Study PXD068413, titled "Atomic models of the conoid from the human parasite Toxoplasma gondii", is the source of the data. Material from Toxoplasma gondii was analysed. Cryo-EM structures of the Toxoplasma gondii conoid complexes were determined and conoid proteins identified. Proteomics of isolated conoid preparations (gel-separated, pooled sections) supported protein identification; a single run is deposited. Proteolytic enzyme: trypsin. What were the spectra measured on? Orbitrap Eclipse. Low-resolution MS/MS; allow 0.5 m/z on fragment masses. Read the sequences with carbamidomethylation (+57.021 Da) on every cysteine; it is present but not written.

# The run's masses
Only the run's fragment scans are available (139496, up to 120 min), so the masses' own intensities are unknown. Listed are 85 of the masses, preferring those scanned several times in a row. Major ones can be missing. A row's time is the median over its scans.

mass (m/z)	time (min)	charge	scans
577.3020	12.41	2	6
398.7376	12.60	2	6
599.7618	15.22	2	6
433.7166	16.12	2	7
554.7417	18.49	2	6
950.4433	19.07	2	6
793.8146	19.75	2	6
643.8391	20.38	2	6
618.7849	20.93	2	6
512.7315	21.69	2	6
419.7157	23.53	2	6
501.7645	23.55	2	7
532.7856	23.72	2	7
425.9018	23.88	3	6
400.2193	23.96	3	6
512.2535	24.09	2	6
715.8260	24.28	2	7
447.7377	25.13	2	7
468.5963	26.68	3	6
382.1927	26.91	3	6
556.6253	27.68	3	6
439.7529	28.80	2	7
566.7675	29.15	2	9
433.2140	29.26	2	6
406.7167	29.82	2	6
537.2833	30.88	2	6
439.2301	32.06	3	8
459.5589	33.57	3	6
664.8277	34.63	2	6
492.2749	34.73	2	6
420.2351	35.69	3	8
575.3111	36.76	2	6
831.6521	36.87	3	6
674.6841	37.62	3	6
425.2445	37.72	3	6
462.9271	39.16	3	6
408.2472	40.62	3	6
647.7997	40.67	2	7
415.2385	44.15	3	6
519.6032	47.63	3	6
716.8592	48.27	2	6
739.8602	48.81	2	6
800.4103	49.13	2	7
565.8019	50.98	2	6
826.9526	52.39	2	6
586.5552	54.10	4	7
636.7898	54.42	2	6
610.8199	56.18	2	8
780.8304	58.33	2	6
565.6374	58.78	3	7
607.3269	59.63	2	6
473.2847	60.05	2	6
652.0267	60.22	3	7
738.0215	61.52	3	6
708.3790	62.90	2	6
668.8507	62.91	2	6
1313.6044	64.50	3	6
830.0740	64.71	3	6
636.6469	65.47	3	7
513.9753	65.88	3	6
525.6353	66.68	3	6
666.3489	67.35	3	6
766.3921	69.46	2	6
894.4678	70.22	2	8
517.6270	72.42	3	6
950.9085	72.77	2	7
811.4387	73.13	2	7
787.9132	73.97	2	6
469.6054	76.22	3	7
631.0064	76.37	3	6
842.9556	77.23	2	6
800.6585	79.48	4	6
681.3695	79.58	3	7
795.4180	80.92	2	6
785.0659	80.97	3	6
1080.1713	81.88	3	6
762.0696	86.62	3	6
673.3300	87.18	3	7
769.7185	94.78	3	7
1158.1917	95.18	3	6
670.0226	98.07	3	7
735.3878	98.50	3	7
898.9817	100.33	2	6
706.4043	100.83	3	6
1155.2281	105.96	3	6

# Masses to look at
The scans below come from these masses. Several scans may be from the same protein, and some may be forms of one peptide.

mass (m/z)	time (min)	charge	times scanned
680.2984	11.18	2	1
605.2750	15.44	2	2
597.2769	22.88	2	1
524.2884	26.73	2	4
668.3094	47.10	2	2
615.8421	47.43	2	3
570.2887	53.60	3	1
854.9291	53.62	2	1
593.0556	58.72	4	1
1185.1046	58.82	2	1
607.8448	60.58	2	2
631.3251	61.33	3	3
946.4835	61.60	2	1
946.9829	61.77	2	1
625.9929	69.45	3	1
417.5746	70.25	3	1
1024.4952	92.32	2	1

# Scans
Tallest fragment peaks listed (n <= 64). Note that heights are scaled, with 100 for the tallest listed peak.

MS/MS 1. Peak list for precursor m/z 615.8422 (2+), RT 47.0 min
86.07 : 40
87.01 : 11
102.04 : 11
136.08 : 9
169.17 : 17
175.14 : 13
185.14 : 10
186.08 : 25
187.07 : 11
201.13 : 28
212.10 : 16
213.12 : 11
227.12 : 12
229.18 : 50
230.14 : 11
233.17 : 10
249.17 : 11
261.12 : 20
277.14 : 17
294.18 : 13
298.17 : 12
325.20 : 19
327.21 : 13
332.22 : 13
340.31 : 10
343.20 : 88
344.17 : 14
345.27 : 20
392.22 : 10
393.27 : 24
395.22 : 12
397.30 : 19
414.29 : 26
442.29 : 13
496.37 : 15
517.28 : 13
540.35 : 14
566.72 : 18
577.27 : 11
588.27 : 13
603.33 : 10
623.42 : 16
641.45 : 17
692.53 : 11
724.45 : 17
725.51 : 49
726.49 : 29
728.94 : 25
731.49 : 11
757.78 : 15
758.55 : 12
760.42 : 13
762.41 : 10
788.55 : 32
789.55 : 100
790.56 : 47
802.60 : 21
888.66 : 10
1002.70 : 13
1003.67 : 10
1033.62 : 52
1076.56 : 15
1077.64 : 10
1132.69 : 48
ID: VENVPSLVVM[Oxidation]K
Confidence in the match: confident, 99%
Alternatives: none
Fragment annotation:
86.07 : 40 [immonium L/I]
87.01 : 11 [?]
102.04 : 11 [?]
136.08 : 9 [?]
169.17 : 17 [?]
175.14 : 13 [?]
185.14 : 10 [?]
186.08 : 25 [?]
187.07 : 11 [?]
201.13 : 28 [a(2)]
212.10 : 16 [?]
213.12 : 11 [?]
227.12 : 12 [?]
229.18 : 50 [b(2)]
230.14 : 11 [?]
233.17 : 10 [?]
249.17 : 11 [?]
261.12 : 20 [?]
277.14 : 17 [y(2)-NH3]
294.18 : 13 [y(2)]
298.17 : 12 [?]
325.20 : 19 [b(3)-H2O]
327.21 : 13 [?]
332.22 : 13 [?]
340.31 : 10 [?]
343.20 : 88 [b(3)]
344.17 : 14 [?]
345.27 : 20 [?]
392.22 : 10 [?]
393.27 : 24 [y(3)]
395.22 : 12 [?]
397.30 : 19 [?]
414.29 : 26 [a(4)]
442.29 : 13 [b(4)]
496.37 : 15 [?]
517.28 : 13 [?]
540.35 : 14 [?]
566.72 : 18 [?]
577.27 : 11 [?]
588.27 : 13 [?]
603.33 : 10 [?]
623.42 : 16 [?]
641.45 : 17 [?]
692.53 : 11 [y(6)]
724.45 : 17 [?]
725.51 : 49 [?]
726.49 : 29 [?]
728.94 : 25 [?]
731.49 : 11 [?]
757.78 : 15 [?]
758.55 : 12 [?]
760.42 : 13 [?]
762.41 : 10 [?]
788.55 : 32 [?]
789.55 : 100 [y(7)]
790.56 : 47 [y(7) isotope]
802.60 : 21 [?]
888.66 : 10 [y(8)]
1002.70 : 13 [y(9)]
1003.67 : 10 [y(9) isotope]
1033.62 : 52 [?]
1076.56 : 15 [?]
1077.64 : 10 [?]
1132.69 : 48 [?]

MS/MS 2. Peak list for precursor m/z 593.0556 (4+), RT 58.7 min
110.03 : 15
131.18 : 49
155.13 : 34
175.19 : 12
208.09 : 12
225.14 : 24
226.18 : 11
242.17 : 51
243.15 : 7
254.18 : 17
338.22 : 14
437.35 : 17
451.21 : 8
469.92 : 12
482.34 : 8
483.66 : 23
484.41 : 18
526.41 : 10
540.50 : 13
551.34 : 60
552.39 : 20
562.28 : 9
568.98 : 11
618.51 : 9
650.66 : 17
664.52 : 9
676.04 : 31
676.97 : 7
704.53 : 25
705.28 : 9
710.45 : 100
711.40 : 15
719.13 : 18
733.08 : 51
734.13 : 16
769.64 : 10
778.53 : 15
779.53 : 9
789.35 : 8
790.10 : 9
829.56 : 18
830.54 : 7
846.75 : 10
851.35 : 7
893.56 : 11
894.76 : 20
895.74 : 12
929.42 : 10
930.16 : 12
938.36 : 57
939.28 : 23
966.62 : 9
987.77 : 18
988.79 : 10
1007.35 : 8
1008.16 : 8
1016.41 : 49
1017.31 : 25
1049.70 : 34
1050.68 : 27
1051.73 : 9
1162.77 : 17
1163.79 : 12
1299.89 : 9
ID: LQPGVSSYTHHIGVDNLNVYR
Confidence in the match: confident, 99%
Alternatives: none
Fragment annotation:
110.03 : 15 [immonium H]
131.18 : 49 [?]
155.13 : 34 [?]
175.19 : 12 [y(1)]
208.09 : 12 [?]
225.14 : 24 [b(2)-NH3]
226.18 : 11 [?]
242.17 : 51 [b(2)]
243.15 : 7 [?]
254.18 : 17 [?]
338.22 : 14 [y(2)]
437.35 : 17 [y(3)]
451.21 : 8 [?]
469.92 : 12 [?]
482.34 : 8 [?]
483.66 : 23 [?]
484.41 : 18 [?]
526.41 : 10 [?]
540.50 : 13 [?]
551.34 : 60 [y(4)]
552.39 : 20 [y(4) isotope]
562.28 : 9 [?]
568.98 : 11 [?]
618.51 : 9 [?]
650.66 : 17 [y(11)++]
664.52 : 9 [y(5)]
676.04 : 31 [?]
676.97 : 7 [?]
704.53 : 25 [?]
705.28 : 9 [?]
710.45 : 100 [?]
711.40 : 15 [?]
719.13 : 18 [y(12)++]
733.08 : 51 [?]
734.13 : 16 [?]
769.64 : 10 [y(13)++]
778.53 : 15 [y(6)]
779.53 : 9 [y(6) isotope]
789.35 : 8 [?]
790.10 : 9 [?]
829.56 : 18 [?]
830.54 : 7 [?]
846.75 : 10 [?]
851.35 : 7 [y(14)++]
893.56 : 11 [y(7)]
894.76 : 20 [y(15)++]
895.74 : 12 [?]
929.42 : 10 [?]
930.16 : 12 [?]
938.36 : 57 [y(16)++]
939.28 : 23 [?]
966.62 : 9 [?]
987.77 : 18 [y(17)++]
988.79 : 10 [?]
1007.35 : 8 [?]
1008.16 : 8 [?]
1016.41 : 49 [y(18)++ or b(19)++]
1017.31 : 25 [?]
1049.70 : 34 [y(9)]
1050.68 : 27 [y(9) isotope]
1051.73 : 9 [?]
1162.77 : 17 [y(10)]
1163.79 : 12 [y(10) isotope]
1299.89 : 9 [y(11)]

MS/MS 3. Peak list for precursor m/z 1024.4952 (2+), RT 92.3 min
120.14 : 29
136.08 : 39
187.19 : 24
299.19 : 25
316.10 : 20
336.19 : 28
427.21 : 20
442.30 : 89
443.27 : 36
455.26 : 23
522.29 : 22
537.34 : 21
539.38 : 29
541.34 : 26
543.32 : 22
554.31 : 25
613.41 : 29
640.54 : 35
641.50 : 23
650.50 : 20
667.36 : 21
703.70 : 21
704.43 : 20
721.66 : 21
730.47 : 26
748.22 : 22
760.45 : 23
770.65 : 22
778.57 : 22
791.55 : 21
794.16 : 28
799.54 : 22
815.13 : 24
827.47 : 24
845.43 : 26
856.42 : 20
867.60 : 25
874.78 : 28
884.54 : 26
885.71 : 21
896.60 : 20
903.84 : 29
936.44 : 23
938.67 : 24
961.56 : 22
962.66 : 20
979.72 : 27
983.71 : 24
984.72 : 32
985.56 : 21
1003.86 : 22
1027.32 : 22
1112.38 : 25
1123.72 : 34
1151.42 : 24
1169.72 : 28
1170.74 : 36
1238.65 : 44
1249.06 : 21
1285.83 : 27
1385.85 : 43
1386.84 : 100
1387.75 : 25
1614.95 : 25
ID: none found

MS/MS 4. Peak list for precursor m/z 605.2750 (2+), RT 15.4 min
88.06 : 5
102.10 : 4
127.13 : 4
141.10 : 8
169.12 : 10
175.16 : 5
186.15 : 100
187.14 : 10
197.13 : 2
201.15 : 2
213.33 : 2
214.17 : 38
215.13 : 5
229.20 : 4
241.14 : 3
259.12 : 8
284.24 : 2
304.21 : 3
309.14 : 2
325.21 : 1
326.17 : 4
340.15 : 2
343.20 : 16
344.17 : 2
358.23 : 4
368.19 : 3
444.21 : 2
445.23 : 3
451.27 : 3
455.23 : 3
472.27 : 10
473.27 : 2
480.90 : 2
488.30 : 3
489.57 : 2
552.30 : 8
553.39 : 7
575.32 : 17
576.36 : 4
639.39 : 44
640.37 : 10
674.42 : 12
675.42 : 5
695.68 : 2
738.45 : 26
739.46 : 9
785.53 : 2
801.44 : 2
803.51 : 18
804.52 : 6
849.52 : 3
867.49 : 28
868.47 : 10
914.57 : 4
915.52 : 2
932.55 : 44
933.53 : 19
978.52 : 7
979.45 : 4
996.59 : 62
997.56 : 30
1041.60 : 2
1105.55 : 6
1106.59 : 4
ID: NVEEVSTM[Oxidation]ER
Confidence in the match: confident, 99%
Alternatives: none
Fragment annotation:
88.06 : 5 [?]
102.10 : 4 [?]
127.13 : 4 [?]
141.10 : 8 [?]
169.12 : 10 [?]
175.16 : 5 [y(1)]
186.15 : 100 [a(2)]
187.14 : 10 [?]
197.13 : 2 [b(2)-NH3]
201.15 : 2 [?]
213.33 : 2 [?]
214.17 : 38 [b(2)]
215.13 : 5 [?]
229.20 : 4 [?]
241.14 : 3 [?]
259.12 : 8 [?]
284.24 : 2 [?]
304.21 : 3 [y(2)]
309.14 : 2 [?]
325.21 : 1 [b(3)-H2O]
326.17 : 4 [b(3)-NH3]
340.15 : 2 [?]
343.20 : 16 [b(3)]
344.17 : 2 [?]
358.23 : 4 [?]
368.19 : 3 [?]
444.21 : 2 [a(4)]
445.23 : 3 [?]
451.27 : 3 [y(3)]
455.23 : 3 [b(4)-NH3]
472.27 : 10 [b(4)]
473.27 : 2 [b(4) isotope]
480.90 : 2 [?]
488.30 : 3 [?]
489.57 : 2 [?]
552.30 : 8 [y(4)]
553.39 : 7 [?]
575.32 : 17 [?]
576.36 : 4 [?]
639.39 : 44 [y(5)]
640.37 : 10 [?]
674.42 : 12 [?]
675.42 : 5 [?]
695.68 : 2 [?]
738.45 : 26 [y(6)]
739.46 : 9 [y(6) isotope]
785.53 : 2 [?]
801.44 : 2 [?]
803.51 : 18 [?]
804.52 : 6 [?]
849.52 : 3 [y(7)-H2O]
867.49 : 28 [y(7)]
868.47 : 10 [y(7) isotope]
914.57 : 4 [?]
915.52 : 2 [?]
932.55 : 44 [?]
933.53 : 19 [?]
978.52 : 7 [y(8)-H2O]
979.45 : 4 [?]
996.59 : 62 [y(8)]
997.56 : 30 [y(8) isotope]
1041.60 : 2 [?]
1105.55 : 6 [?]
1106.59 : 4 [?]

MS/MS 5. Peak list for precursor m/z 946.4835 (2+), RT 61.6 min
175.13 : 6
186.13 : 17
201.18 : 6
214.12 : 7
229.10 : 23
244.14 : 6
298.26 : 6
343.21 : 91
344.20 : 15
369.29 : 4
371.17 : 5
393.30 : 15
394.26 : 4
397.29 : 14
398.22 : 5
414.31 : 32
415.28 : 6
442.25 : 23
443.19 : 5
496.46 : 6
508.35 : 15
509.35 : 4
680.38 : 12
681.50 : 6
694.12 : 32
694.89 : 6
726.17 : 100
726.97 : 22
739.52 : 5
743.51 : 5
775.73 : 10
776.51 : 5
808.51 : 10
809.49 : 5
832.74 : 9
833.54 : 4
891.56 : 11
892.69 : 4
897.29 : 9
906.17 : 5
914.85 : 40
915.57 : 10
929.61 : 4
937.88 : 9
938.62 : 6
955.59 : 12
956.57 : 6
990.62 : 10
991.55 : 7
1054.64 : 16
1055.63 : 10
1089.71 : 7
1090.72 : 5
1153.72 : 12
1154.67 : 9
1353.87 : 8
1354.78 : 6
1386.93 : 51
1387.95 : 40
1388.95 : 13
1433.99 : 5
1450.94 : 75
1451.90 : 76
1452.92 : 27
Relative to scan 1, the neutral mass is about 661.28 Da heavier. Recurring here: scan 1's b(2), b(3) and b(4). Moved by the same mass: that scan's y(2) to 955.59 (y(8) here), y(3) to 1054.64 (y(9) here), y(6) to 1353.87 (y(12) here), y(7) to 1450.94 (y(13) here).
ID: VENVPSLVVM[Oxidation]KGDDAFR
Confidence in the match: confident, 99%
Alternatives: none
Fragment annotation:
175.13 : 6 [y(1)]
186.13 : 17 [?]
201.18 : 6 [a(2)]
214.12 : 7 [?]
229.10 : 23 [b(2)]
244.14 : 6 [?]
298.26 : 6 [?]
343.21 : 91 [b(3)]
344.20 : 15 [?]
369.29 : 4 [?]
371.17 : 5 [?]
393.30 : 15 [y(3)]
394.26 : 4 [y(3) isotope]
397.29 : 14 [?]
398.22 : 5 [?]
414.31 : 32 [a(4)]
415.28 : 6 [?]
442.25 : 23 [b(4)]
443.19 : 5 [b(4) isotope]
496.46 : 6 [?]
508.35 : 15 [y(4)]
509.35 : 4 [y(4) isotope]
680.38 : 12 [y(6)]
681.50 : 6 [y(6) isotope]
694.12 : 32 [?]
694.89 : 6 [?]
726.17 : 100 [y(13)++]
726.97 : 22 [?]
739.52 : 5 [b(7)]
743.51 : 5 [?]
775.73 : 10 [y(14)++]
776.51 : 5 [?]
808.51 : 10 [y(7)]
809.49 : 5 [y(7) isotope]
832.74 : 9 [y(15)++]
833.54 : 4 [?]
891.56 : 11 [?]
892.69 : 4 [?]
897.29 : 9 [y(16)++]
906.17 : 5 [?]
914.85 : 40 [?]
915.57 : 10 [?]
929.61 : 4 [?]
937.88 : 9 [?]
938.62 : 6 [?]
955.59 : 12 [y(8)]
956.57 : 6 [y(8) isotope]
990.62 : 10 [?]
991.55 : 7 [?]
1054.64 : 16 [y(9)]
1055.63 : 10 [y(9) isotope]
1089.71 : 7 [?]
1090.72 : 5 [?]
1153.72 : 12 [y(10)]
1154.67 : 9 [y(10) isotope]
1353.87 : 8 [y(12)]
1354.78 : 6 [y(12) isotope]
1386.93 : 51 [?]
1387.95 : 40 [?]
1388.95 : 13 [?]
1433.99 : 5 [?]
1450.94 : 75 [y(13)]
1451.90 : 76 [y(13) isotope]
1452.92 : 27 [?]

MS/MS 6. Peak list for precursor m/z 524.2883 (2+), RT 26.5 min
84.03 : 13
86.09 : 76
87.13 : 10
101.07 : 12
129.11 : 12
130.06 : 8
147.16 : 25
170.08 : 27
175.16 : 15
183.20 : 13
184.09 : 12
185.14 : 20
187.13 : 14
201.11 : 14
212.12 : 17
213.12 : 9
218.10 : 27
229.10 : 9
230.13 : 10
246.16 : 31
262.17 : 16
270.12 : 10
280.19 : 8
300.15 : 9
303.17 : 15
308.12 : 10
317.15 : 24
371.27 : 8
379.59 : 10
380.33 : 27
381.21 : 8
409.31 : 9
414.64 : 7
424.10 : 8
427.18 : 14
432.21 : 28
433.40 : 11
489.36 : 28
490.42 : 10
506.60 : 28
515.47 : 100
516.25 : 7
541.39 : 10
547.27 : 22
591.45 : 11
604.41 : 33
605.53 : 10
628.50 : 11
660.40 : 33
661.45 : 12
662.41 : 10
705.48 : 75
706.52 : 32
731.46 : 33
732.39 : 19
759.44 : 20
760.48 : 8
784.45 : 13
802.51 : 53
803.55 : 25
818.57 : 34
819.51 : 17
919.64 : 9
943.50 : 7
ID: QTITDSVGVK
Confidence in the match: confident, 99%
Alternatives: none
Fragment annotation:
84.03 : 13 [?]
86.09 : 76 [immonium L/I]
87.13 : 10 [?]
101.07 : 12 [a(1)]
129.11 : 12 [y(1)-H2O]
130.06 : 8 [?]
147.16 : 25 [y(1)]
170.08 : 27 [?]
175.16 : 15 [?]
183.20 : 13 [?]
184.09 : 12 [?]
185.14 : 20 [?]
187.13 : 14 [?]
201.11 : 14 [?]
212.12 : 17 [b(2)-H2O]
213.12 : 9 [?]
218.10 : 27 [?]
229.10 : 9 [?]
230.13 : 10 [b(2)]
246.16 : 31 [y(2)]
262.17 : 16 [?]
270.12 : 10 [?]
280.19 : 8 [?]
300.15 : 9 [?]
303.17 : 15 [y(3)]
308.12 : 10 [?]
317.15 : 24 [?]
371.27 : 8 [?]
379.59 : 10 [?]
380.33 : 27 [?]
381.21 : 8 [?]
409.31 : 9 [?]
414.64 : 7 [?]
424.10 : 8 [?]
427.18 : 14 [?]
432.21 : 28 [?]
433.40 : 11 [?]
489.36 : 28 [y(5)]
490.42 : 10 [y(5) isotope]
506.60 : 28 [?]
515.47 : 100 [precursor-H2O++]
516.25 : 7 [?]
541.39 : 10 [b(5)-H2O]
547.27 : 22 [?]
591.45 : 11 [?]
604.41 : 33 [y(6)]
605.53 : 10 [y(6) isotope]
628.50 : 11 [?]
660.40 : 33 [?]
661.45 : 12 [?]
662.41 : 10 [?]
705.48 : 75 [y(7)]
706.52 : 32 [y(7) isotope]
731.46 : 33 [?]
732.39 : 19 [?]
759.44 : 20 [?]
760.48 : 8 [?]
784.45 : 13 [b(8)-H2O]
802.51 : 53 [b(8)]
803.55 : 25 [b(8) isotope]
818.57 : 34 [y(8)]
819.51 : 17 [y(8) isotope]
919.64 : 9 [y(9)]
943.50 : 7 [?]

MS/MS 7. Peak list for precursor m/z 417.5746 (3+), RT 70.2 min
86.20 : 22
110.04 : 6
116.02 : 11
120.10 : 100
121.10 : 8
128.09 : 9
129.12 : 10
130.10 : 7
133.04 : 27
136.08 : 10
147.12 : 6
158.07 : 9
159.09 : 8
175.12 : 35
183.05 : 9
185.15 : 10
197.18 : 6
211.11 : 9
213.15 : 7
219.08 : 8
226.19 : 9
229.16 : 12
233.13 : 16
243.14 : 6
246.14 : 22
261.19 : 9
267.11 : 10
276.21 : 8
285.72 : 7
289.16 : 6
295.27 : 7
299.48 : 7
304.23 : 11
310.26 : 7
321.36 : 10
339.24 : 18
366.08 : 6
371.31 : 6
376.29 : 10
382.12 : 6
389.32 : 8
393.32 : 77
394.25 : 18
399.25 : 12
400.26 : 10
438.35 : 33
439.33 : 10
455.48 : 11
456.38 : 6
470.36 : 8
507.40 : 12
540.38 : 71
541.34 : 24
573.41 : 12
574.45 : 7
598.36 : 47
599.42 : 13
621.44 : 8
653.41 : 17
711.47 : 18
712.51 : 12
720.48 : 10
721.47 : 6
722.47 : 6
ID: KPIVCLFFAR
Confidence in the match: confident, 99%
Alternatives: none
Fragment annotation:
86.20 : 22 [immonium L/I]
110.04 : 6 [?]
116.02 : 11 [?]
120.10 : 100 [immonium F]
121.10 : 8 [?]
128.09 : 9 [?]
129.12 : 10 [?]
130.10 : 7 [?]
133.04 : 27 [?]
136.08 : 10 [?]
147.12 : 6 [?]
158.07 : 9 [y(1)-NH3]
159.09 : 8 [?]
175.12 : 35 [y(1)]
183.05 : 9 [?]
185.15 : 10 [?]
197.18 : 6 [y(3)++]
211.11 : 9 [?]
213.15 : 7 [?]
219.08 : 8 [?]
226.19 : 9 [b(2)]
229.16 : 12 [y(2)-NH3]
233.13 : 16 [?]
243.14 : 6 [?]
246.14 : 22 [y(2)]
261.19 : 9 [?]
267.11 : 10 [?]
276.21 : 8 [?]
285.72 : 7 [?]
289.16 : 6 [?]
295.27 : 7 [?]
299.48 : 7 [?]
304.23 : 11 [?]
310.26 : 7 [?]
321.36 : 10 [?]
339.24 : 18 [b(3)]
366.08 : 6 [?]
371.31 : 6 [?]
376.29 : 10 [?]
382.12 : 6 [?]
389.32 : 8 [?]
393.32 : 77 [y(3)]
394.25 : 18 [y(3) isotope]
399.25 : 12 [?]
400.26 : 10 [?]
438.35 : 33 [b(4)]
439.33 : 10 [b(4) isotope]
455.48 : 11 [?]
456.38 : 6 [?]
470.36 : 8 [?]
507.40 : 12 [?]
540.38 : 71 [y(4)]
541.34 : 24 [y(4) isotope]
573.41 : 12 [?]
574.45 : 7 [?]
598.36 : 47 [b(5)]
599.42 : 13 [b(5) isotope]
621.44 : 8 [?]
653.41 : 17 [y(5)]
711.47 : 18 [b(6)]
712.51 : 12 [?]
720.48 : 10 [?]
721.47 : 6 [?]
722.47 : 6 [?]

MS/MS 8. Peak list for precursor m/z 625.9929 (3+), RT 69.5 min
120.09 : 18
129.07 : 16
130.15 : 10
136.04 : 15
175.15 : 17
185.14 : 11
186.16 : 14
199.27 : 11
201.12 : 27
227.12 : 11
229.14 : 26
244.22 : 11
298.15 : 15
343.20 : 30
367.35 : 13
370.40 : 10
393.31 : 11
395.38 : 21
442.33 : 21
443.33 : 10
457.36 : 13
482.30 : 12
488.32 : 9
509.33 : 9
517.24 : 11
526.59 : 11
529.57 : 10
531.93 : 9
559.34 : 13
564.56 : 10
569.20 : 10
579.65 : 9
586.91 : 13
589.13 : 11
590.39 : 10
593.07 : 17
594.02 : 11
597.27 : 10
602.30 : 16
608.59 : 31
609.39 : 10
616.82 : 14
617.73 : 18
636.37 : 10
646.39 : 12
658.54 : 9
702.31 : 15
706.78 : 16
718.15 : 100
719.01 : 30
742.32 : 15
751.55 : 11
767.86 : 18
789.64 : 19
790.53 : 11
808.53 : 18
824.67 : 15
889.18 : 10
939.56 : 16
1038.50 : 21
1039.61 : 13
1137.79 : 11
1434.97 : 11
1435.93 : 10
Against scan 5, this peptide measures about 16.00 Da lighter. Recurring here: scan 5's b(2), b(3), b(4), y(1), y(3) and y(7). Moved by the same mass, divided by the ion's charge: that scan's y(8) to 939.56, y(9) to 1038.50, y(13)++ to 718.15, y(15)++ to 824.67, y(16)++ to 889.18.
ID: VENVPSLVVMKGDDAFR
Confidence in the match: confident, 99%
Alternatives: none
Fragment annotation:
120.09 : 18 [immonium F]
129.07 : 16 [?]
130.15 : 10 [?]
136.04 : 15 [?]
175.15 : 17 [y(1)]
185.14 : 11 [?]
186.16 : 14 [?]
199.27 : 11 [?]
201.12 : 27 [a(2)]
227.12 : 11 [?]
229.14 : 26 [b(2)]
244.22 : 11 [?]
298.15 : 15 [?]
343.20 : 30 [b(3)]
367.35 : 13 [?]
370.40 : 10 [?]
393.31 : 11 [y(3)]
395.38 : 21 [?]
442.33 : 21 [b(4)]
443.33 : 10 [?]
457.36 : 13 [?]
482.30 : 12 [?]
488.32 : 9 [?]
509.33 : 9 [?]
517.24 : 11 [?]
526.59 : 11 [?]
529.57 : 10 [?]
531.93 : 9 [?]
559.34 : 13 [?]
564.56 : 10 [?]
569.20 : 10 [y(10)++]
579.65 : 9 [?]
586.91 : 13 [?]
589.13 : 11 [?]
590.39 : 10 [?]
593.07 : 17 [?]
594.02 : 11 [?]
597.27 : 10 [?]
602.30 : 16 [?]
608.59 : 31 [?]
609.39 : 10 [?]
616.82 : 14 [?]
617.73 : 18 [?]
636.37 : 10 [?]
646.39 : 12 [?]
658.54 : 9 [?]
702.31 : 15 [?]
706.78 : 16 [?]
718.15 : 100 [y(13)++]
719.01 : 30 [?]
742.32 : 15 [b(14)++]
751.55 : 11 [?]
767.86 : 18 [?]
789.64 : 19 [?]
790.53 : 11 [?]
808.53 : 18 [y(7)]
824.67 : 15 [y(15)++]
889.18 : 10 [y(16)++]
939.56 : 16 [y(8)]
1038.50 : 21 [y(9)]
1039.61 : 13 [y(9) isotope]
1137.79 : 11 [?]
1434.97 : 11 [?]
1435.93 : 10 [?]

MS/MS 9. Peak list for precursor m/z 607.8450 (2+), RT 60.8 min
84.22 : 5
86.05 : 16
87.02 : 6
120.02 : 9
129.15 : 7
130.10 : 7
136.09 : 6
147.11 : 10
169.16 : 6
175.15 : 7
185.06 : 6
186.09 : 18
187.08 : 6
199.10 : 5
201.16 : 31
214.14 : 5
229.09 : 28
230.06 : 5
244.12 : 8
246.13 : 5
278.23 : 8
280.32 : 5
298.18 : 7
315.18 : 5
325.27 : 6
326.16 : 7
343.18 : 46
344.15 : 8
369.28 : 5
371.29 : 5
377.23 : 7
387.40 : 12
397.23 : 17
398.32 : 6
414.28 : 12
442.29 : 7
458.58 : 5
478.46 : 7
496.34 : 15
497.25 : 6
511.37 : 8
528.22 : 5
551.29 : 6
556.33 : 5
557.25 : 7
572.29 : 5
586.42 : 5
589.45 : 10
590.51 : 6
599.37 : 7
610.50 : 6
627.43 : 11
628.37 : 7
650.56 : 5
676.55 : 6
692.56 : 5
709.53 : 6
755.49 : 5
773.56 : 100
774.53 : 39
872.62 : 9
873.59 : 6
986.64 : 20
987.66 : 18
Relative to scan 1, the neutral mass is about 15.99 Da lighter. Shared peaks include scan 1's b(2), b(3) and b(4). Shifted by that mass: scan 1's y(2) to 278.23, y(3) to 377.23, y(6) to 676.55, y(7) to 773.56, y(8) to 872.62.
ID: VENVPSLVVMK
Confidence in the match: confident, 99%
Alternatives: none
Fragment annotation:
84.22 : 5 [?]
86.05 : 16 [immonium L/I]
87.02 : 6 [?]
120.02 : 9 [?]
129.15 : 7 [y(1)-H2O]
130.10 : 7 [?]
136.09 : 6 [?]
147.11 : 10 [y(1)]
169.16 : 6 [?]
175.15 : 7 [?]
185.06 : 6 [?]
186.09 : 18 [?]
187.08 : 6 [?]
199.10 : 5 [?]
201.16 : 31 [a(2)]
214.14 : 5 [?]
229.09 : 28 [b(2)]
230.06 : 5 [?]
244.12 : 8 [?]
246.13 : 5 [?]
278.23 : 8 [y(2)]
280.32 : 5 [?]
298.18 : 7 [?]
315.18 : 5 [a(3)]
325.27 : 6 [b(3)-H2O]
326.16 : 7 [b(3)-NH3]
343.18 : 46 [b(3)]
344.15 : 8 [?]
369.28 : 5 [?]
371.29 : 5 [?]
377.23 : 7 [y(3)]
387.40 : 12 [y(7)++]
397.23 : 17 [?]
398.32 : 6 [?]
414.28 : 12 [a(4)]
442.29 : 7 [b(4)]
458.58 : 5 [?]
478.46 : 7 [?]
496.34 : 15 [?]
497.25 : 6 [?]
511.37 : 8 [a(5)]
528.22 : 5 [?]
551.29 : 6 [?]
556.33 : 5 [?]
557.25 : 7 [?]
572.29 : 5 [?]
586.42 : 5 [?]
589.45 : 10 [y(5)]
590.51 : 6 [?]
599.37 : 7 [?]
610.50 : 6 [?]
627.43 : 11 [?]
628.37 : 7 [?]
650.56 : 5 [?]
676.55 : 6 [y(6)]
692.56 : 5 [?]
709.53 : 6 [?]
755.49 : 5 [y(7)-H2O]
773.56 : 100 [y(7)]
774.53 : 39 [y(7) isotope]
872.62 : 9 [y(8)]
873.59 : 6 [y(8) isotope]
986.64 : 20 [y(9)]
987.66 : 18 [?]

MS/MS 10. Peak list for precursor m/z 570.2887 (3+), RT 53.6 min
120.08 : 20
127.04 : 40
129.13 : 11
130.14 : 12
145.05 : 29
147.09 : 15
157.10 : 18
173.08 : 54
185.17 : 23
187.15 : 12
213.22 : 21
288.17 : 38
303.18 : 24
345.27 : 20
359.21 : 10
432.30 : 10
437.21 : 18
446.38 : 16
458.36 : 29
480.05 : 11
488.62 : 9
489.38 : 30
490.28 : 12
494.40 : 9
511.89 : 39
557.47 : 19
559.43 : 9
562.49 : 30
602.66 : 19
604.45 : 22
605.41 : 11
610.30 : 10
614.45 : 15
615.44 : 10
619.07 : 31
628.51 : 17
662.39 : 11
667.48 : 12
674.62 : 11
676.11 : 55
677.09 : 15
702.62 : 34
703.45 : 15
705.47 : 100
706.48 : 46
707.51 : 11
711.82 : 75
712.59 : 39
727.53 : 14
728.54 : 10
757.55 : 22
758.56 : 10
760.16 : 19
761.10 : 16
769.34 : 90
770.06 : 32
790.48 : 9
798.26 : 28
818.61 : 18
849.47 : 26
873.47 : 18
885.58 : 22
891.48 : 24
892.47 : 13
Relative to scan 6, the neutral mass is about 661.28 Da heavier. Shared peaks include scan 6's y(1), y(3), y(5), y(6), y(7) and y(8). Moved by the same mass: scan 6's b(2) to 891.48 (b(8) here).
ID: GDDAFRQTITDSVGVK
Confidence in the match: confident, 99%
Alternatives: none
Fragment annotation:
120.08 : 20 [immonium F]
127.04 : 40 [?]
129.13 : 11 [y(1)-H2O]
130.14 : 12 [y(1)-NH3]
145.05 : 29 [?]
147.09 : 15 [y(1)]
157.10 : 18 [?]
173.08 : 54 [b(2)]
185.17 : 23 [?]
187.15 : 12 [?]
213.22 : 21 [?]
288.17 : 38 [b(3)]
303.18 : 24 [y(3)]
345.27 : 20 [?]
359.21 : 10 [b(4)]
432.30 : 10 [?]
437.21 : 18 [?]
446.38 : 16 [b(8)++]
458.36 : 29 [?]
480.05 : 11 [?]
488.62 : 9 [?]
489.38 : 30 [y(5)]
490.28 : 12 [y(5) isotope]
494.40 : 9 [?]
511.89 : 39 [?]
557.47 : 19 [?]
559.43 : 9 [?]
562.49 : 30 [?]
602.66 : 19 [y(11)++]
604.45 : 22 [y(6)]
605.41 : 11 [y(6) isotope]
610.30 : 10 [?]
614.45 : 15 [?]
615.44 : 10 [?]
619.07 : 31 [?]
628.51 : 17 [?]
662.39 : 11 [b(6)]
667.48 : 12 [?]
674.62 : 11 [?]
676.11 : 55 [y(12)++]
677.09 : 15 [?]
702.62 : 34 [?]
703.45 : 15 [?]
705.47 : 100 [y(7)]
706.48 : 46 [y(7) isotope]
707.51 : 11 [?]
711.82 : 75 [y(13)++]
712.59 : 39 [?]
727.53 : 14 [?]
728.54 : 10 [?]
757.55 : 22 [?]
758.56 : 10 [?]
760.16 : 19 [?]
761.10 : 16 [?]
769.34 : 90 [y(14)++]
770.06 : 32 [?]
790.48 : 9 [b(7)]
798.26 : 28 [?]
818.61 : 18 [y(8)]
849.47 : 26 [?]
873.47 : 18 [b(8)-H2O]
885.58 : 22 [?]
891.48 : 24 [b(8)]
892.47 : 13 [b(8) isotope]

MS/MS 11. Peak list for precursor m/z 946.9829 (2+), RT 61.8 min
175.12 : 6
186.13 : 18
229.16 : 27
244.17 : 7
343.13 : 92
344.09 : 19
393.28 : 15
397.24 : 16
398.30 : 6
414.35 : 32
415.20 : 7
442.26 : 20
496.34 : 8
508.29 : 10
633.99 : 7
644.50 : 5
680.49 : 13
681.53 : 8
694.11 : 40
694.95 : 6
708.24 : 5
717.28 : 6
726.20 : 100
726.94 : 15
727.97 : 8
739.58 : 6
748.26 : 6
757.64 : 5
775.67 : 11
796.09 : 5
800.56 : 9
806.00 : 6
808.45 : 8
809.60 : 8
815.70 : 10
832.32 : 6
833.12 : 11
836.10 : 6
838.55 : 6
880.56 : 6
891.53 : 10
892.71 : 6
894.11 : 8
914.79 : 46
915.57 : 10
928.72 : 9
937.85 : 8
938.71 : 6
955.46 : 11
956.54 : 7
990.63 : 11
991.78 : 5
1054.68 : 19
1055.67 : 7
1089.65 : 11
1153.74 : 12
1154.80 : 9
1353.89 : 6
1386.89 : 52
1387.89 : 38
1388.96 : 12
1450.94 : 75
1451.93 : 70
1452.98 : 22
ID: VENVPSLVVM[Oxidation]KGDDAFR isolated at M+1
Confidence in the match: confident, 99%
Alternatives: none
Fragment annotation:
175.12 : 6 [y(1)]
186.13 : 18 [?]
229.16 : 27 [b(2)]
244.17 : 7 [?]
343.13 : 92 [b(3)]
344.09 : 19 [?]
393.28 : 15 [y(3)]
397.24 : 16 [?]
398.30 : 6 [?]
414.35 : 32 [a(4)]
415.20 : 7 [?]
442.26 : 20 [b(4)]
496.34 : 8 [?]
508.29 : 10 [y(4)]
633.99 : 7 [y(11)++]
644.50 : 5 [?]
680.49 : 13 [y(6)]
681.53 : 8 [?]
694.11 : 40 [?]
694.95 : 6 [?]
708.24 : 5 [?]
717.28 : 6 [?]
726.20 : 100 [y(13)++]
726.94 : 15 [?]
727.97 : 8 [?]
739.58 : 6 [b(7)]
748.26 : 6 [?]
757.64 : 5 [?]
775.67 : 11 [y(14)++]
796.09 : 5 [?]
800.56 : 9 [?]
806.00 : 6 [?]
808.45 : 8 [y(7)]
809.60 : 8 [?]
815.70 : 10 [?]
832.32 : 6 [?]
833.12 : 11 [?]
836.10 : 6 [?]
838.55 : 6 [b(8)]
880.56 : 6 [?]
891.53 : 10 [?]
892.71 : 6 [?]
894.11 : 8 [?]
914.79 : 46 [?]
915.57 : 10 [?]
928.72 : 9 [?]
937.85 : 8 [?]
938.71 : 6 [?]
955.46 : 11 [y(8)]
956.54 : 7 [y(8) isotope]
990.63 : 11 [?]
991.78 : 5 [?]
1054.68 : 19 [y(9)]
1055.67 : 7 [y(9) isotope]
1089.65 : 11 [?]
1153.74 : 12 [y(10)]
1154.80 : 9 [y(10) isotope]
1353.89 : 6 [y(12)]
1386.89 : 52 [?]
1387.89 : 38 [?]
1388.96 : 12 [?]
1450.94 : 75 [y(13)]
1451.93 : 70 [y(13) isotope]
1452.98 : 22 [?]

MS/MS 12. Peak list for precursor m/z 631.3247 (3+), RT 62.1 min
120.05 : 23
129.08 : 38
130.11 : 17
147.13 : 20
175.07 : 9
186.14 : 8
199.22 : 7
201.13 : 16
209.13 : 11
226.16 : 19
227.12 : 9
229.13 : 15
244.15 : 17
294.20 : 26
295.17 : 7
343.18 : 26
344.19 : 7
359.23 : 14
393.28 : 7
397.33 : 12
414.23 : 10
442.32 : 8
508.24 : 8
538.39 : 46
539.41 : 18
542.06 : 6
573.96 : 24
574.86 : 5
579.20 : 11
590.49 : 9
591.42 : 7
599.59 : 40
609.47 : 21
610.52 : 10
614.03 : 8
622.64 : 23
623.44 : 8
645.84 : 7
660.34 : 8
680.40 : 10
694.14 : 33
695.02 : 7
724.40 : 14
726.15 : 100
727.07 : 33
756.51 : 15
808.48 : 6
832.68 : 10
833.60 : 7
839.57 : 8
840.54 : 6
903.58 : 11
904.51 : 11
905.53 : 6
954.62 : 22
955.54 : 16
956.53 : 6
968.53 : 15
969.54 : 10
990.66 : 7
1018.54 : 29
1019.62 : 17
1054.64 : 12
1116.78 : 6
Same neutral mass as scan 5, in a different charge state. Recurring here: scan 5's y(1), y(3), y(4), y(6), y(7), y(9), y(13)++ and y(15)++.
ID: VENVPSLVVM[Oxidation]KGDDAFR
Confidence in the match: confident, 99%
Alternatives: none
Fragment annotation:
120.05 : 23 [immonium F]
129.08 : 38 [?]
130.11 : 17 [?]
147.13 : 20 [?]
175.07 : 9 [y(1)]
186.14 : 8 [?]
199.22 : 7 [?]
201.13 : 16 [a(2)]
209.13 : 11 [?]
226.16 : 19 [?]
227.12 : 9 [?]
229.13 : 15 [b(2)]
244.15 : 17 [?]
294.20 : 26 [?]
295.17 : 7 [?]
343.18 : 26 [b(3)]
344.19 : 7 [?]
359.23 : 14 [?]
393.28 : 7 [y(3)]
397.33 : 12 [?]
414.23 : 10 [?]
442.32 : 8 [b(4)]
508.24 : 8 [y(4)]
538.39 : 46 [?]
539.41 : 18 [?]
542.06 : 6 [?]
573.96 : 24 [?]
574.86 : 5 [?]
579.20 : 11 [?]
590.49 : 9 [?]
591.42 : 7 [?]
599.59 : 40 [?]
609.47 : 21 [?]
610.52 : 10 [?]
614.03 : 8 [?]
622.64 : 23 [?]
623.44 : 8 [?]
645.84 : 7 [?]
660.34 : 8 [?]
680.40 : 10 [y(6)]
694.14 : 33 [?]
695.02 : 7 [?]
724.40 : 14 [?]
726.15 : 100 [y(13)++]
727.07 : 33 [?]
756.51 : 15 [?]
808.48 : 6 [y(7)]
832.68 : 10 [y(15)++]
833.60 : 7 [?]
839.57 : 8 [?]
840.54 : 6 [?]
903.58 : 11 [?]
904.51 : 11 [?]
905.53 : 6 [?]
954.62 : 22 [?]
955.54 : 16 [?]
956.53 : 6 [?]
968.53 : 15 [?]
969.54 : 10 [?]
990.66 : 7 [?]
1018.54 : 29 [?]
1019.62 : 17 [?]
1054.64 : 12 [y(9)]
1116.78 : 6 [?]

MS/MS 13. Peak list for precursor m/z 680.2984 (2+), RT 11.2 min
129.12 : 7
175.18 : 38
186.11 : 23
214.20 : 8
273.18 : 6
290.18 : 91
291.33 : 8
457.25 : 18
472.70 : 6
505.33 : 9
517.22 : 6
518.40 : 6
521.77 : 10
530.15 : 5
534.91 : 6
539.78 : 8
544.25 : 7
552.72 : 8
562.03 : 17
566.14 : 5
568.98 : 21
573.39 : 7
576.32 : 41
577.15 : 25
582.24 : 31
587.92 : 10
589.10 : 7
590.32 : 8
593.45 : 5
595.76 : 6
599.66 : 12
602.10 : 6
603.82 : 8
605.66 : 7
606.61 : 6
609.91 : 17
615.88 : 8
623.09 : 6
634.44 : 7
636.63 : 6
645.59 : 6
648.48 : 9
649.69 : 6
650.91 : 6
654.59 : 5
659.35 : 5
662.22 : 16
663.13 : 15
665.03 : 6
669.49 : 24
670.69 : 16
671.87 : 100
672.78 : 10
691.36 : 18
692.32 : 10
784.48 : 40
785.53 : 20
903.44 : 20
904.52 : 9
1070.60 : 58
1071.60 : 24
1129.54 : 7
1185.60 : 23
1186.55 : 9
ID: NVSRPDDGNDDR
Confidence in the match: confident, 99%
Alternatives: none
Fragment annotation:
129.12 : 7 [?]
175.18 : 38 [y(1)]
186.11 : 23 [a(2)]
214.20 : 8 [b(2)]
273.18 : 6 [?]
290.18 : 91 [y(2)]
291.33 : 8 [?]
457.25 : 18 [b(4)]
472.70 : 6 [?]
505.33 : 9 [?]
517.22 : 6 [?]
518.40 : 6 [?]
521.77 : 10 [?]
530.15 : 5 [?]
534.91 : 6 [?]
539.78 : 8 [?]
544.25 : 7 [?]
552.72 : 8 [?]
562.03 : 17 [?]
566.14 : 5 [?]
568.98 : 21 [?]
573.39 : 7 [?]
576.32 : 41 [y(5)]
577.15 : 25 [?]
582.24 : 31 [?]
587.92 : 10 [?]
589.10 : 7 [?]
590.32 : 8 [?]
593.45 : 5 [?]
595.76 : 6 [?]
599.66 : 12 [?]
602.10 : 6 [?]
603.82 : 8 [?]
605.66 : 7 [?]
606.61 : 6 [?]
609.91 : 17 [?]
615.88 : 8 [?]
623.09 : 6 [?]
634.44 : 7 [?]
636.63 : 6 [?]
645.59 : 6 [?]
648.48 : 9 [?]
649.69 : 6 [?]
650.91 : 6 [?]
654.59 : 5 [?]
659.35 : 5 [?]
662.22 : 16 [?]
663.13 : 15 [?]
665.03 : 6 [?]
669.49 : 24 [b(6)]
670.69 : 16 [?]
671.87 : 100 [?]
672.78 : 10 [?]
691.36 : 18 [y(6)]
692.32 : 10 [y(6) isotope]
784.48 : 40 [b(7)]
785.53 : 20 [b(7) isotope]
903.44 : 20 [y(8)]
904.52 : 9 [y(8) isotope]
1070.60 : 58 [b(10)]
1071.60 : 24 [b(10) isotope]
1129.54 : 7 [y(10)-NH3]
1185.60 : 23 [b(11)]
1186.55 : 9 [b(11) isotope]

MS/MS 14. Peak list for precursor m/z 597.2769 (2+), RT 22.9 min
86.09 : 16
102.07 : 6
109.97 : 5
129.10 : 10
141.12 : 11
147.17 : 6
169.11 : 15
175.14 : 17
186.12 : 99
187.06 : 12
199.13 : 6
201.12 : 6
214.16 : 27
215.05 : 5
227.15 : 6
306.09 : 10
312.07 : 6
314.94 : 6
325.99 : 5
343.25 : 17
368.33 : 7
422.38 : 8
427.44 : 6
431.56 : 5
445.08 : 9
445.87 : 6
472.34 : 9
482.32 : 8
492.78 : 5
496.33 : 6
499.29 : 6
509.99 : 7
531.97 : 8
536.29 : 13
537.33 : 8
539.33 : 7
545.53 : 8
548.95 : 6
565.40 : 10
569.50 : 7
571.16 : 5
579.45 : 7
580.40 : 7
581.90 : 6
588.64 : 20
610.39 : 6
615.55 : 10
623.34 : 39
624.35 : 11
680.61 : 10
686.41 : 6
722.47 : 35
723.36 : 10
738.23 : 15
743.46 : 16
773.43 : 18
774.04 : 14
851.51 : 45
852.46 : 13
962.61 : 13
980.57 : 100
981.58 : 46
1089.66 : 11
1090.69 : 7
Compared with scan 4, this peptide measures about 16.00 Da lighter. Shared peaks include scan 4's b(2), b(3), b(4) and y(1). Moved by the same mass: that scan's y(4) to 536.29, y(5) to 623.34, y(6) to 722.47, y(7) to 851.51, y(8) to 980.57.
ID: NVEEVSTMER
Confidence in the match: confident, 99%
Alternatives: none
Fragment annotation:
86.09 : 16 [?]
102.07 : 6 [?]
109.97 : 5 [?]
129.10 : 10 [?]
141.12 : 11 [?]
147.17 : 6 [?]
169.11 : 15 [?]
175.14 : 17 [y(1)]
186.12 : 99 [a(2)]
187.06 : 12 [?]
199.13 : 6 [?]
201.12 : 6 [?]
214.16 : 27 [b(2)]
215.05 : 5 [?]
227.15 : 6 [?]
306.09 : 10 [?]
312.07 : 6 [?]
314.94 : 6 [?]
325.99 : 5 [?]
343.25 : 17 [b(3)]
368.33 : 7 [?]
422.38 : 8 [?]
427.44 : 6 [?]
431.56 : 5 [?]
445.08 : 9 [?]
445.87 : 6 [?]
472.34 : 9 [b(4)]
482.32 : 8 [?]
492.78 : 5 [?]
496.33 : 6 [?]
499.29 : 6 [?]
509.99 : 7 [?]
531.97 : 8 [?]
536.29 : 13 [y(4)]
537.33 : 8 [?]
539.33 : 7 [?]
545.53 : 8 [?]
548.95 : 6 [?]
565.40 : 10 [?]
569.50 : 7 [?]
571.16 : 5 [?]
579.45 : 7 [?]
580.40 : 7 [?]
581.90 : 6 [?]
588.64 : 20 [precursor-H2O++]
610.39 : 6 [?]
615.55 : 10 [?]
623.34 : 39 [y(5)]
624.35 : 11 [y(5) isotope]
680.61 : 10 [?]
686.41 : 6 [?]
722.47 : 35 [y(6)]
723.36 : 10 [y(6) isotope]
738.23 : 15 [?]
743.46 : 16 [?]
773.43 : 18 [?]
774.04 : 14 [?]
851.51 : 45 [y(7)]
852.46 : 13 [y(7) isotope]
962.61 : 13 [?]
980.57 : 100 [y(8)]
981.58 : 46 [y(8) isotope]
1089.66 : 11 [?]
1090.69 : 7 [?]

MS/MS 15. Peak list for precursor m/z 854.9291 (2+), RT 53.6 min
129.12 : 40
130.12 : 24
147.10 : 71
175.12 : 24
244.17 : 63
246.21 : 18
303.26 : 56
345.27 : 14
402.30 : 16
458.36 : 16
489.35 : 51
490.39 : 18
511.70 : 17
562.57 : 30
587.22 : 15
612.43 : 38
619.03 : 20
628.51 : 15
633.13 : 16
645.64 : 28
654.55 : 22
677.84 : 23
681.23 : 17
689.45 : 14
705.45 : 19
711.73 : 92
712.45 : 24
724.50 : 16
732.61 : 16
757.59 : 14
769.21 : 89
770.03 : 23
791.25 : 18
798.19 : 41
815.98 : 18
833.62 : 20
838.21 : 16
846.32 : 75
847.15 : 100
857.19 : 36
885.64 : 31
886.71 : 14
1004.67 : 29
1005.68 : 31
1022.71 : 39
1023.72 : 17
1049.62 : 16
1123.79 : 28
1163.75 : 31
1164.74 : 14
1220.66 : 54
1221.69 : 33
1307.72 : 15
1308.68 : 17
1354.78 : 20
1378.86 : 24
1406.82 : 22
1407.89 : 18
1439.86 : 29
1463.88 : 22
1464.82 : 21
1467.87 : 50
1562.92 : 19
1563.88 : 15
Same neutral mass as scan 10, at another charge and at about the same time. The peaks in common include scan 10's y(1), y(3), y(5), y(7), y(13)++ and y(14)++.
ID: GDDAFRQTITDSVGVK
Confidence in the match: confident, 99%
Alternatives: none
Fragment annotation:
129.12 : 40 [y(1)-H2O]
130.12 : 24 [?]
147.10 : 71 [y(1)]
175.12 : 24 [?]
244.17 : 63 [?]
246.21 : 18 [y(2)]
303.26 : 56 [y(3)]
345.27 : 14 [?]
402.30 : 16 [y(4)]
458.36 : 16 [?]
489.35 : 51 [y(5)]
490.39 : 18 [y(5) isotope]
511.70 : 17 [?]
562.57 : 30 [?]
587.22 : 15 [?]
612.43 : 38 [?]
619.03 : 20 [?]
628.51 : 15 [?]
633.13 : 16 [?]
645.64 : 28 [?]
654.55 : 22 [b(12)++]
677.84 : 23 [?]
681.23 : 17 [?]
689.45 : 14 [?]
705.45 : 19 [y(7)]
711.73 : 92 [y(13)++]
712.45 : 24 [?]
724.50 : 16 [?]
732.61 : 16 [b(14)++]
757.59 : 14 [?]
769.21 : 89 [y(14)++]
770.03 : 23 [?]
791.25 : 18 [?]
798.19 : 41 [?]
815.98 : 18 [?]
833.62 : 20 [?]
838.21 : 16 [?]
846.32 : 75 [precursor-H2O++]
847.15 : 100 [?]
857.19 : 36 [?]
885.64 : 31 [?]
886.71 : 14 [?]
1004.67 : 29 [b(9)]
1005.68 : 31 [?]
1022.71 : 39 [?]
1023.72 : 17 [?]
1049.62 : 16 [?]
1123.79 : 28 [?]
1163.75 : 31 [?]
1164.74 : 14 [?]
1220.66 : 54 [b(11)]
1221.69 : 33 [b(11) isotope]
1307.72 : 15 [b(12)]
1308.68 : 17 [?]
1354.78 : 20 [?]
1378.86 : 24 [?]
1406.82 : 22 [b(13)]
1407.89 : 18 [b(13) isotope]
1439.86 : 29 [?]
1463.88 : 22 [b(14)]
1464.82 : 21 [b(14) isotope]
1467.87 : 50 [?]
1562.92 : 19 [b(15)]
1563.88 : 15 [b(15) isotope]

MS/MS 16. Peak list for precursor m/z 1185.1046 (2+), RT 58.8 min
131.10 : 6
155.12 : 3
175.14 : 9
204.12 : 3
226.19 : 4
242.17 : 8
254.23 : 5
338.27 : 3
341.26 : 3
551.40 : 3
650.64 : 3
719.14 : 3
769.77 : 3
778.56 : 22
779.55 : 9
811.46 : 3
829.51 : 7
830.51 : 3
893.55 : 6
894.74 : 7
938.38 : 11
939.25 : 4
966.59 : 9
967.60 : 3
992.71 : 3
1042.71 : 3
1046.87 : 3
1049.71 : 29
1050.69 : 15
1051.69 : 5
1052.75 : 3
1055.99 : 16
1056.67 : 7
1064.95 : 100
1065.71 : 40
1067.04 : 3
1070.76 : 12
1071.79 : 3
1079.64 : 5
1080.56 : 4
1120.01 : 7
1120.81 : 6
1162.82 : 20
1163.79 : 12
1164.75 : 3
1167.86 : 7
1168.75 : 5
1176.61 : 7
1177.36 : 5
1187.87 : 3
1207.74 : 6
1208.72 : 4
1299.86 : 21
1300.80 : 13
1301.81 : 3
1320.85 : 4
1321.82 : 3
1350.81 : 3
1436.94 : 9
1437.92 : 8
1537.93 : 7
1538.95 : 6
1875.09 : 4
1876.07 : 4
The same neutral mass as scan 2, in a different charge state and at about the same time. The peaks in common include scan 2's y(9), y(10), y(11), y(11)++, y(12)++, y(13)++, y(15)++ and y(16)++.
ID: LQPGVSSYTHHIGVDNLNVYR
Confidence in the match: confident, 99%
Alternatives: none
Fragment annotation:
131.10 : 6 [?]
155.12 : 3 [?]
175.14 : 9 [y(1)]
204.12 : 3 [?]
226.19 : 4 [?]
242.17 : 8 [b(2)]
254.23 : 5 [?]
338.27 : 3 [y(2)]
341.26 : 3 [?]
551.40 : 3 [y(4)]
650.64 : 3 [y(11)++]
719.14 : 3 [y(12)++]
769.77 : 3 [y(13)++]
778.56 : 22 [y(6)]
779.55 : 9 [y(6) isotope]
811.46 : 3 [?]
829.51 : 7 [?]
830.51 : 3 [?]
893.55 : 6 [y(7)]
894.74 : 7 [y(15)++]
938.38 : 11 [y(16)++]
939.25 : 4 [?]
966.59 : 9 [?]
967.60 : 3 [?]
992.71 : 3 [y(8)]
1042.71 : 3 [a(10)]
1046.87 : 3 [?]
1049.71 : 29 [y(9)]
1050.69 : 15 [y(9) isotope]
1051.69 : 5 [?]
1052.75 : 3 [?]
1055.99 : 16 [?]
1056.67 : 7 [?]
1064.95 : 100 [y(19)++]
1065.71 : 40 [?]
1067.04 : 3 [?]
1070.76 : 12 [b(10)]
1071.79 : 3 [b(10) isotope]
1079.64 : 5 [?]
1080.56 : 4 [?]
1120.01 : 7 [?]
1120.81 : 6 [?]
1162.82 : 20 [y(10)]
1163.79 : 12 [y(10) isotope]
1164.75 : 3 [?]
1167.86 : 7 [?]
1168.75 : 5 [?]
1176.61 : 7 [?]
1177.36 : 5 [?]
1187.87 : 3 [?]
1207.74 : 6 [b(11)]
1208.72 : 4 [b(11) isotope]
1299.86 : 21 [y(11)]
1300.80 : 13 [y(11) isotope]
1301.81 : 3 [?]
1320.85 : 4 [b(12)]
1321.82 : 3 [b(12) isotope]
1350.81 : 3 [?]
1436.94 : 9 [y(12)]
1437.92 : 8 [y(12) isotope]
1537.93 : 7 [y(13)]
1538.95 : 6 [y(13) isotope]
1875.09 : 4 [y(16)]
1876.07 : 4 [y(16) isotope]

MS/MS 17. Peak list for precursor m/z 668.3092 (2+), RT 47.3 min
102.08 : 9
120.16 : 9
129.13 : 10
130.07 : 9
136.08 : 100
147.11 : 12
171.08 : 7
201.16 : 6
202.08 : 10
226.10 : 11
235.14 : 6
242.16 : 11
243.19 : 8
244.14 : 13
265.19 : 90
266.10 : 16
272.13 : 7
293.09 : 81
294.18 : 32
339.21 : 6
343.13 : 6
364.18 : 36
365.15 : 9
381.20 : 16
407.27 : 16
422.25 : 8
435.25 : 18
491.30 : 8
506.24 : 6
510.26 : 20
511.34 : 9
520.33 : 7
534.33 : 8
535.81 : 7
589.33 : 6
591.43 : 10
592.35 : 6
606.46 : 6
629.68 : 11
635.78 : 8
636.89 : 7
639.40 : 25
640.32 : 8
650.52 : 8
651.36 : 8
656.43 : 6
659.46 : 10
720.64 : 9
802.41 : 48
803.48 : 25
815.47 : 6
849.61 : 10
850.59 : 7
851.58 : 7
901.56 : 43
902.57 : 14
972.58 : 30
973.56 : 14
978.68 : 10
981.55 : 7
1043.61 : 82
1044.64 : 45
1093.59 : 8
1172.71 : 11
ID: YEAAVYEESFK
Confidence in the match: confident, 99%
Alternatives: none
Fragment annotation:
102.08 : 9 [?]
120.16 : 9 [immonium F]
129.13 : 10 [y(1)-H2O]
130.07 : 9 [?]
136.08 : 100 [?]
147.11 : 12 [y(1)]
171.08 : 7 [?]
201.16 : 6 [?]
202.08 : 10 [?]
226.10 : 11 [?]
235.14 : 6 [?]
242.16 : 11 [?]
243.19 : 8 [?]
244.14 : 13 [?]
265.19 : 90 [a(2)]
266.10 : 16 [?]
272.13 : 7 [?]
293.09 : 81 [b(2)]
294.18 : 32 [?]
339.21 : 6 [?]
343.13 : 6 [?]
364.18 : 36 [b(3)]
365.15 : 9 [b(3) isotope]
381.20 : 16 [y(3)]
407.27 : 16 [a(4)]
422.25 : 8 [?]
435.25 : 18 [b(4)]
491.30 : 8 [?]
506.24 : 6 [a(5)]
510.26 : 20 [y(4)]
511.34 : 9 [y(4) isotope]
520.33 : 7 [?]
534.33 : 8 [b(5)]
535.81 : 7 [?]
589.33 : 6 [?]
591.43 : 10 [?]
592.35 : 6 [?]
606.46 : 6 [?]
629.68 : 11 [?]
635.78 : 8 [?]
636.89 : 7 [?]
639.40 : 25 [y(5)]
640.32 : 8 [y(5) isotope]
650.52 : 8 [?]
651.36 : 8 [?]
656.43 : 6 [?]
659.46 : 10 [precursor-H2O++]
720.64 : 9 [?]
802.41 : 48 [y(6)]
803.48 : 25 [y(6) isotope]
815.47 : 6 [?]
849.61 : 10 [?]
850.59 : 7 [?]
851.58 : 7 [?]
901.56 : 43 [y(7)]
902.57 : 14 [y(7) isotope]
972.58 : 30 [y(8)]
973.56 : 14 [y(8) isotope]
978.68 : 10 [?]
981.55 : 7 [?]
1043.61 : 82 [y(9)]
1044.64 : 45 [y(9) isotope]
1093.59 : 8 [?]
1172.71 : 11 [y(10)]

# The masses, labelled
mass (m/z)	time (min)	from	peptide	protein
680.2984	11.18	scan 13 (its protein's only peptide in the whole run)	NVSRPDDGNDDR	Transmembrane protein (A0A125YR56) (rests on one peptide)
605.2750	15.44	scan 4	NVEEVSTM[Oxidation]ER	Thioredoxin domain-containing protein (A0A125YM53)
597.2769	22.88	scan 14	NVEEVSTMER	Thioredoxin domain-containing protein (A0A125YM53)
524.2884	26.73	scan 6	QTITDSVGVK	Thioredoxin domain-containing protein (A0A125YM53)
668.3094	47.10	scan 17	YEAAVYEESFK	Thioredoxin domain-containing protein (A0A125YM53)
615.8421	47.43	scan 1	VENVPSLVVM[Oxidation]K	Thioredoxin domain-containing protein (A0A125YM53)
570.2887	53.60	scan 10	GDDAFRQTITDSVGVK	Thioredoxin domain-containing protein (A0A125YM53)
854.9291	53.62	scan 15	GDDAFRQTITDSVGVK	Thioredoxin domain-containing protein (A0A125YM53)
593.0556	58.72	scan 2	LQPGVSSYTHHIGVDNLNVYR	Thioredoxin domain-containing protein (A0A125YM53)
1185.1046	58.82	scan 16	LQPGVSSYTHHIGVDNLNVYR	Thioredoxin domain-containing protein (A0A125YM53)
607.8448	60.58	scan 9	VENVPSLVVMK	Thioredoxin domain-containing protein (A0A125YM53)
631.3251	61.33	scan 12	VENVPSLVVM[Oxidation]KGDDAFR	Thioredoxin domain-containing protein (A0A125YM53)
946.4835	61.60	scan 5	VENVPSLVVM[Oxidation]KGDDAFR	Thioredoxin domain-containing protein (A0A125YM53)
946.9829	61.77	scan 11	VENVPSLVVM[Oxidation]KGDDAFR isolated at M+1	Thioredoxin domain-containing protein (A0A125YM53)
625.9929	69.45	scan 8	VENVPSLVVMKGDDAFR	Thioredoxin domain-containing protein (A0A125YM53)
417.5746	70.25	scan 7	KPIVCLFFAR	Thioredoxin domain-containing protein (A0A125YM53)
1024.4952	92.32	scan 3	unlabelled	-

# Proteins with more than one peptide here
- Scans 1, 2, 4, 5, 6, 7, 8, 9, 10, 11, 12, 14, 15, 16 and 17: 8 peptides of Thioredoxin domain-containing protein (TGME49_201800, A0A125YM53). These scans cover residues 115-145, 187-213 and 241-261 of its 267 residues.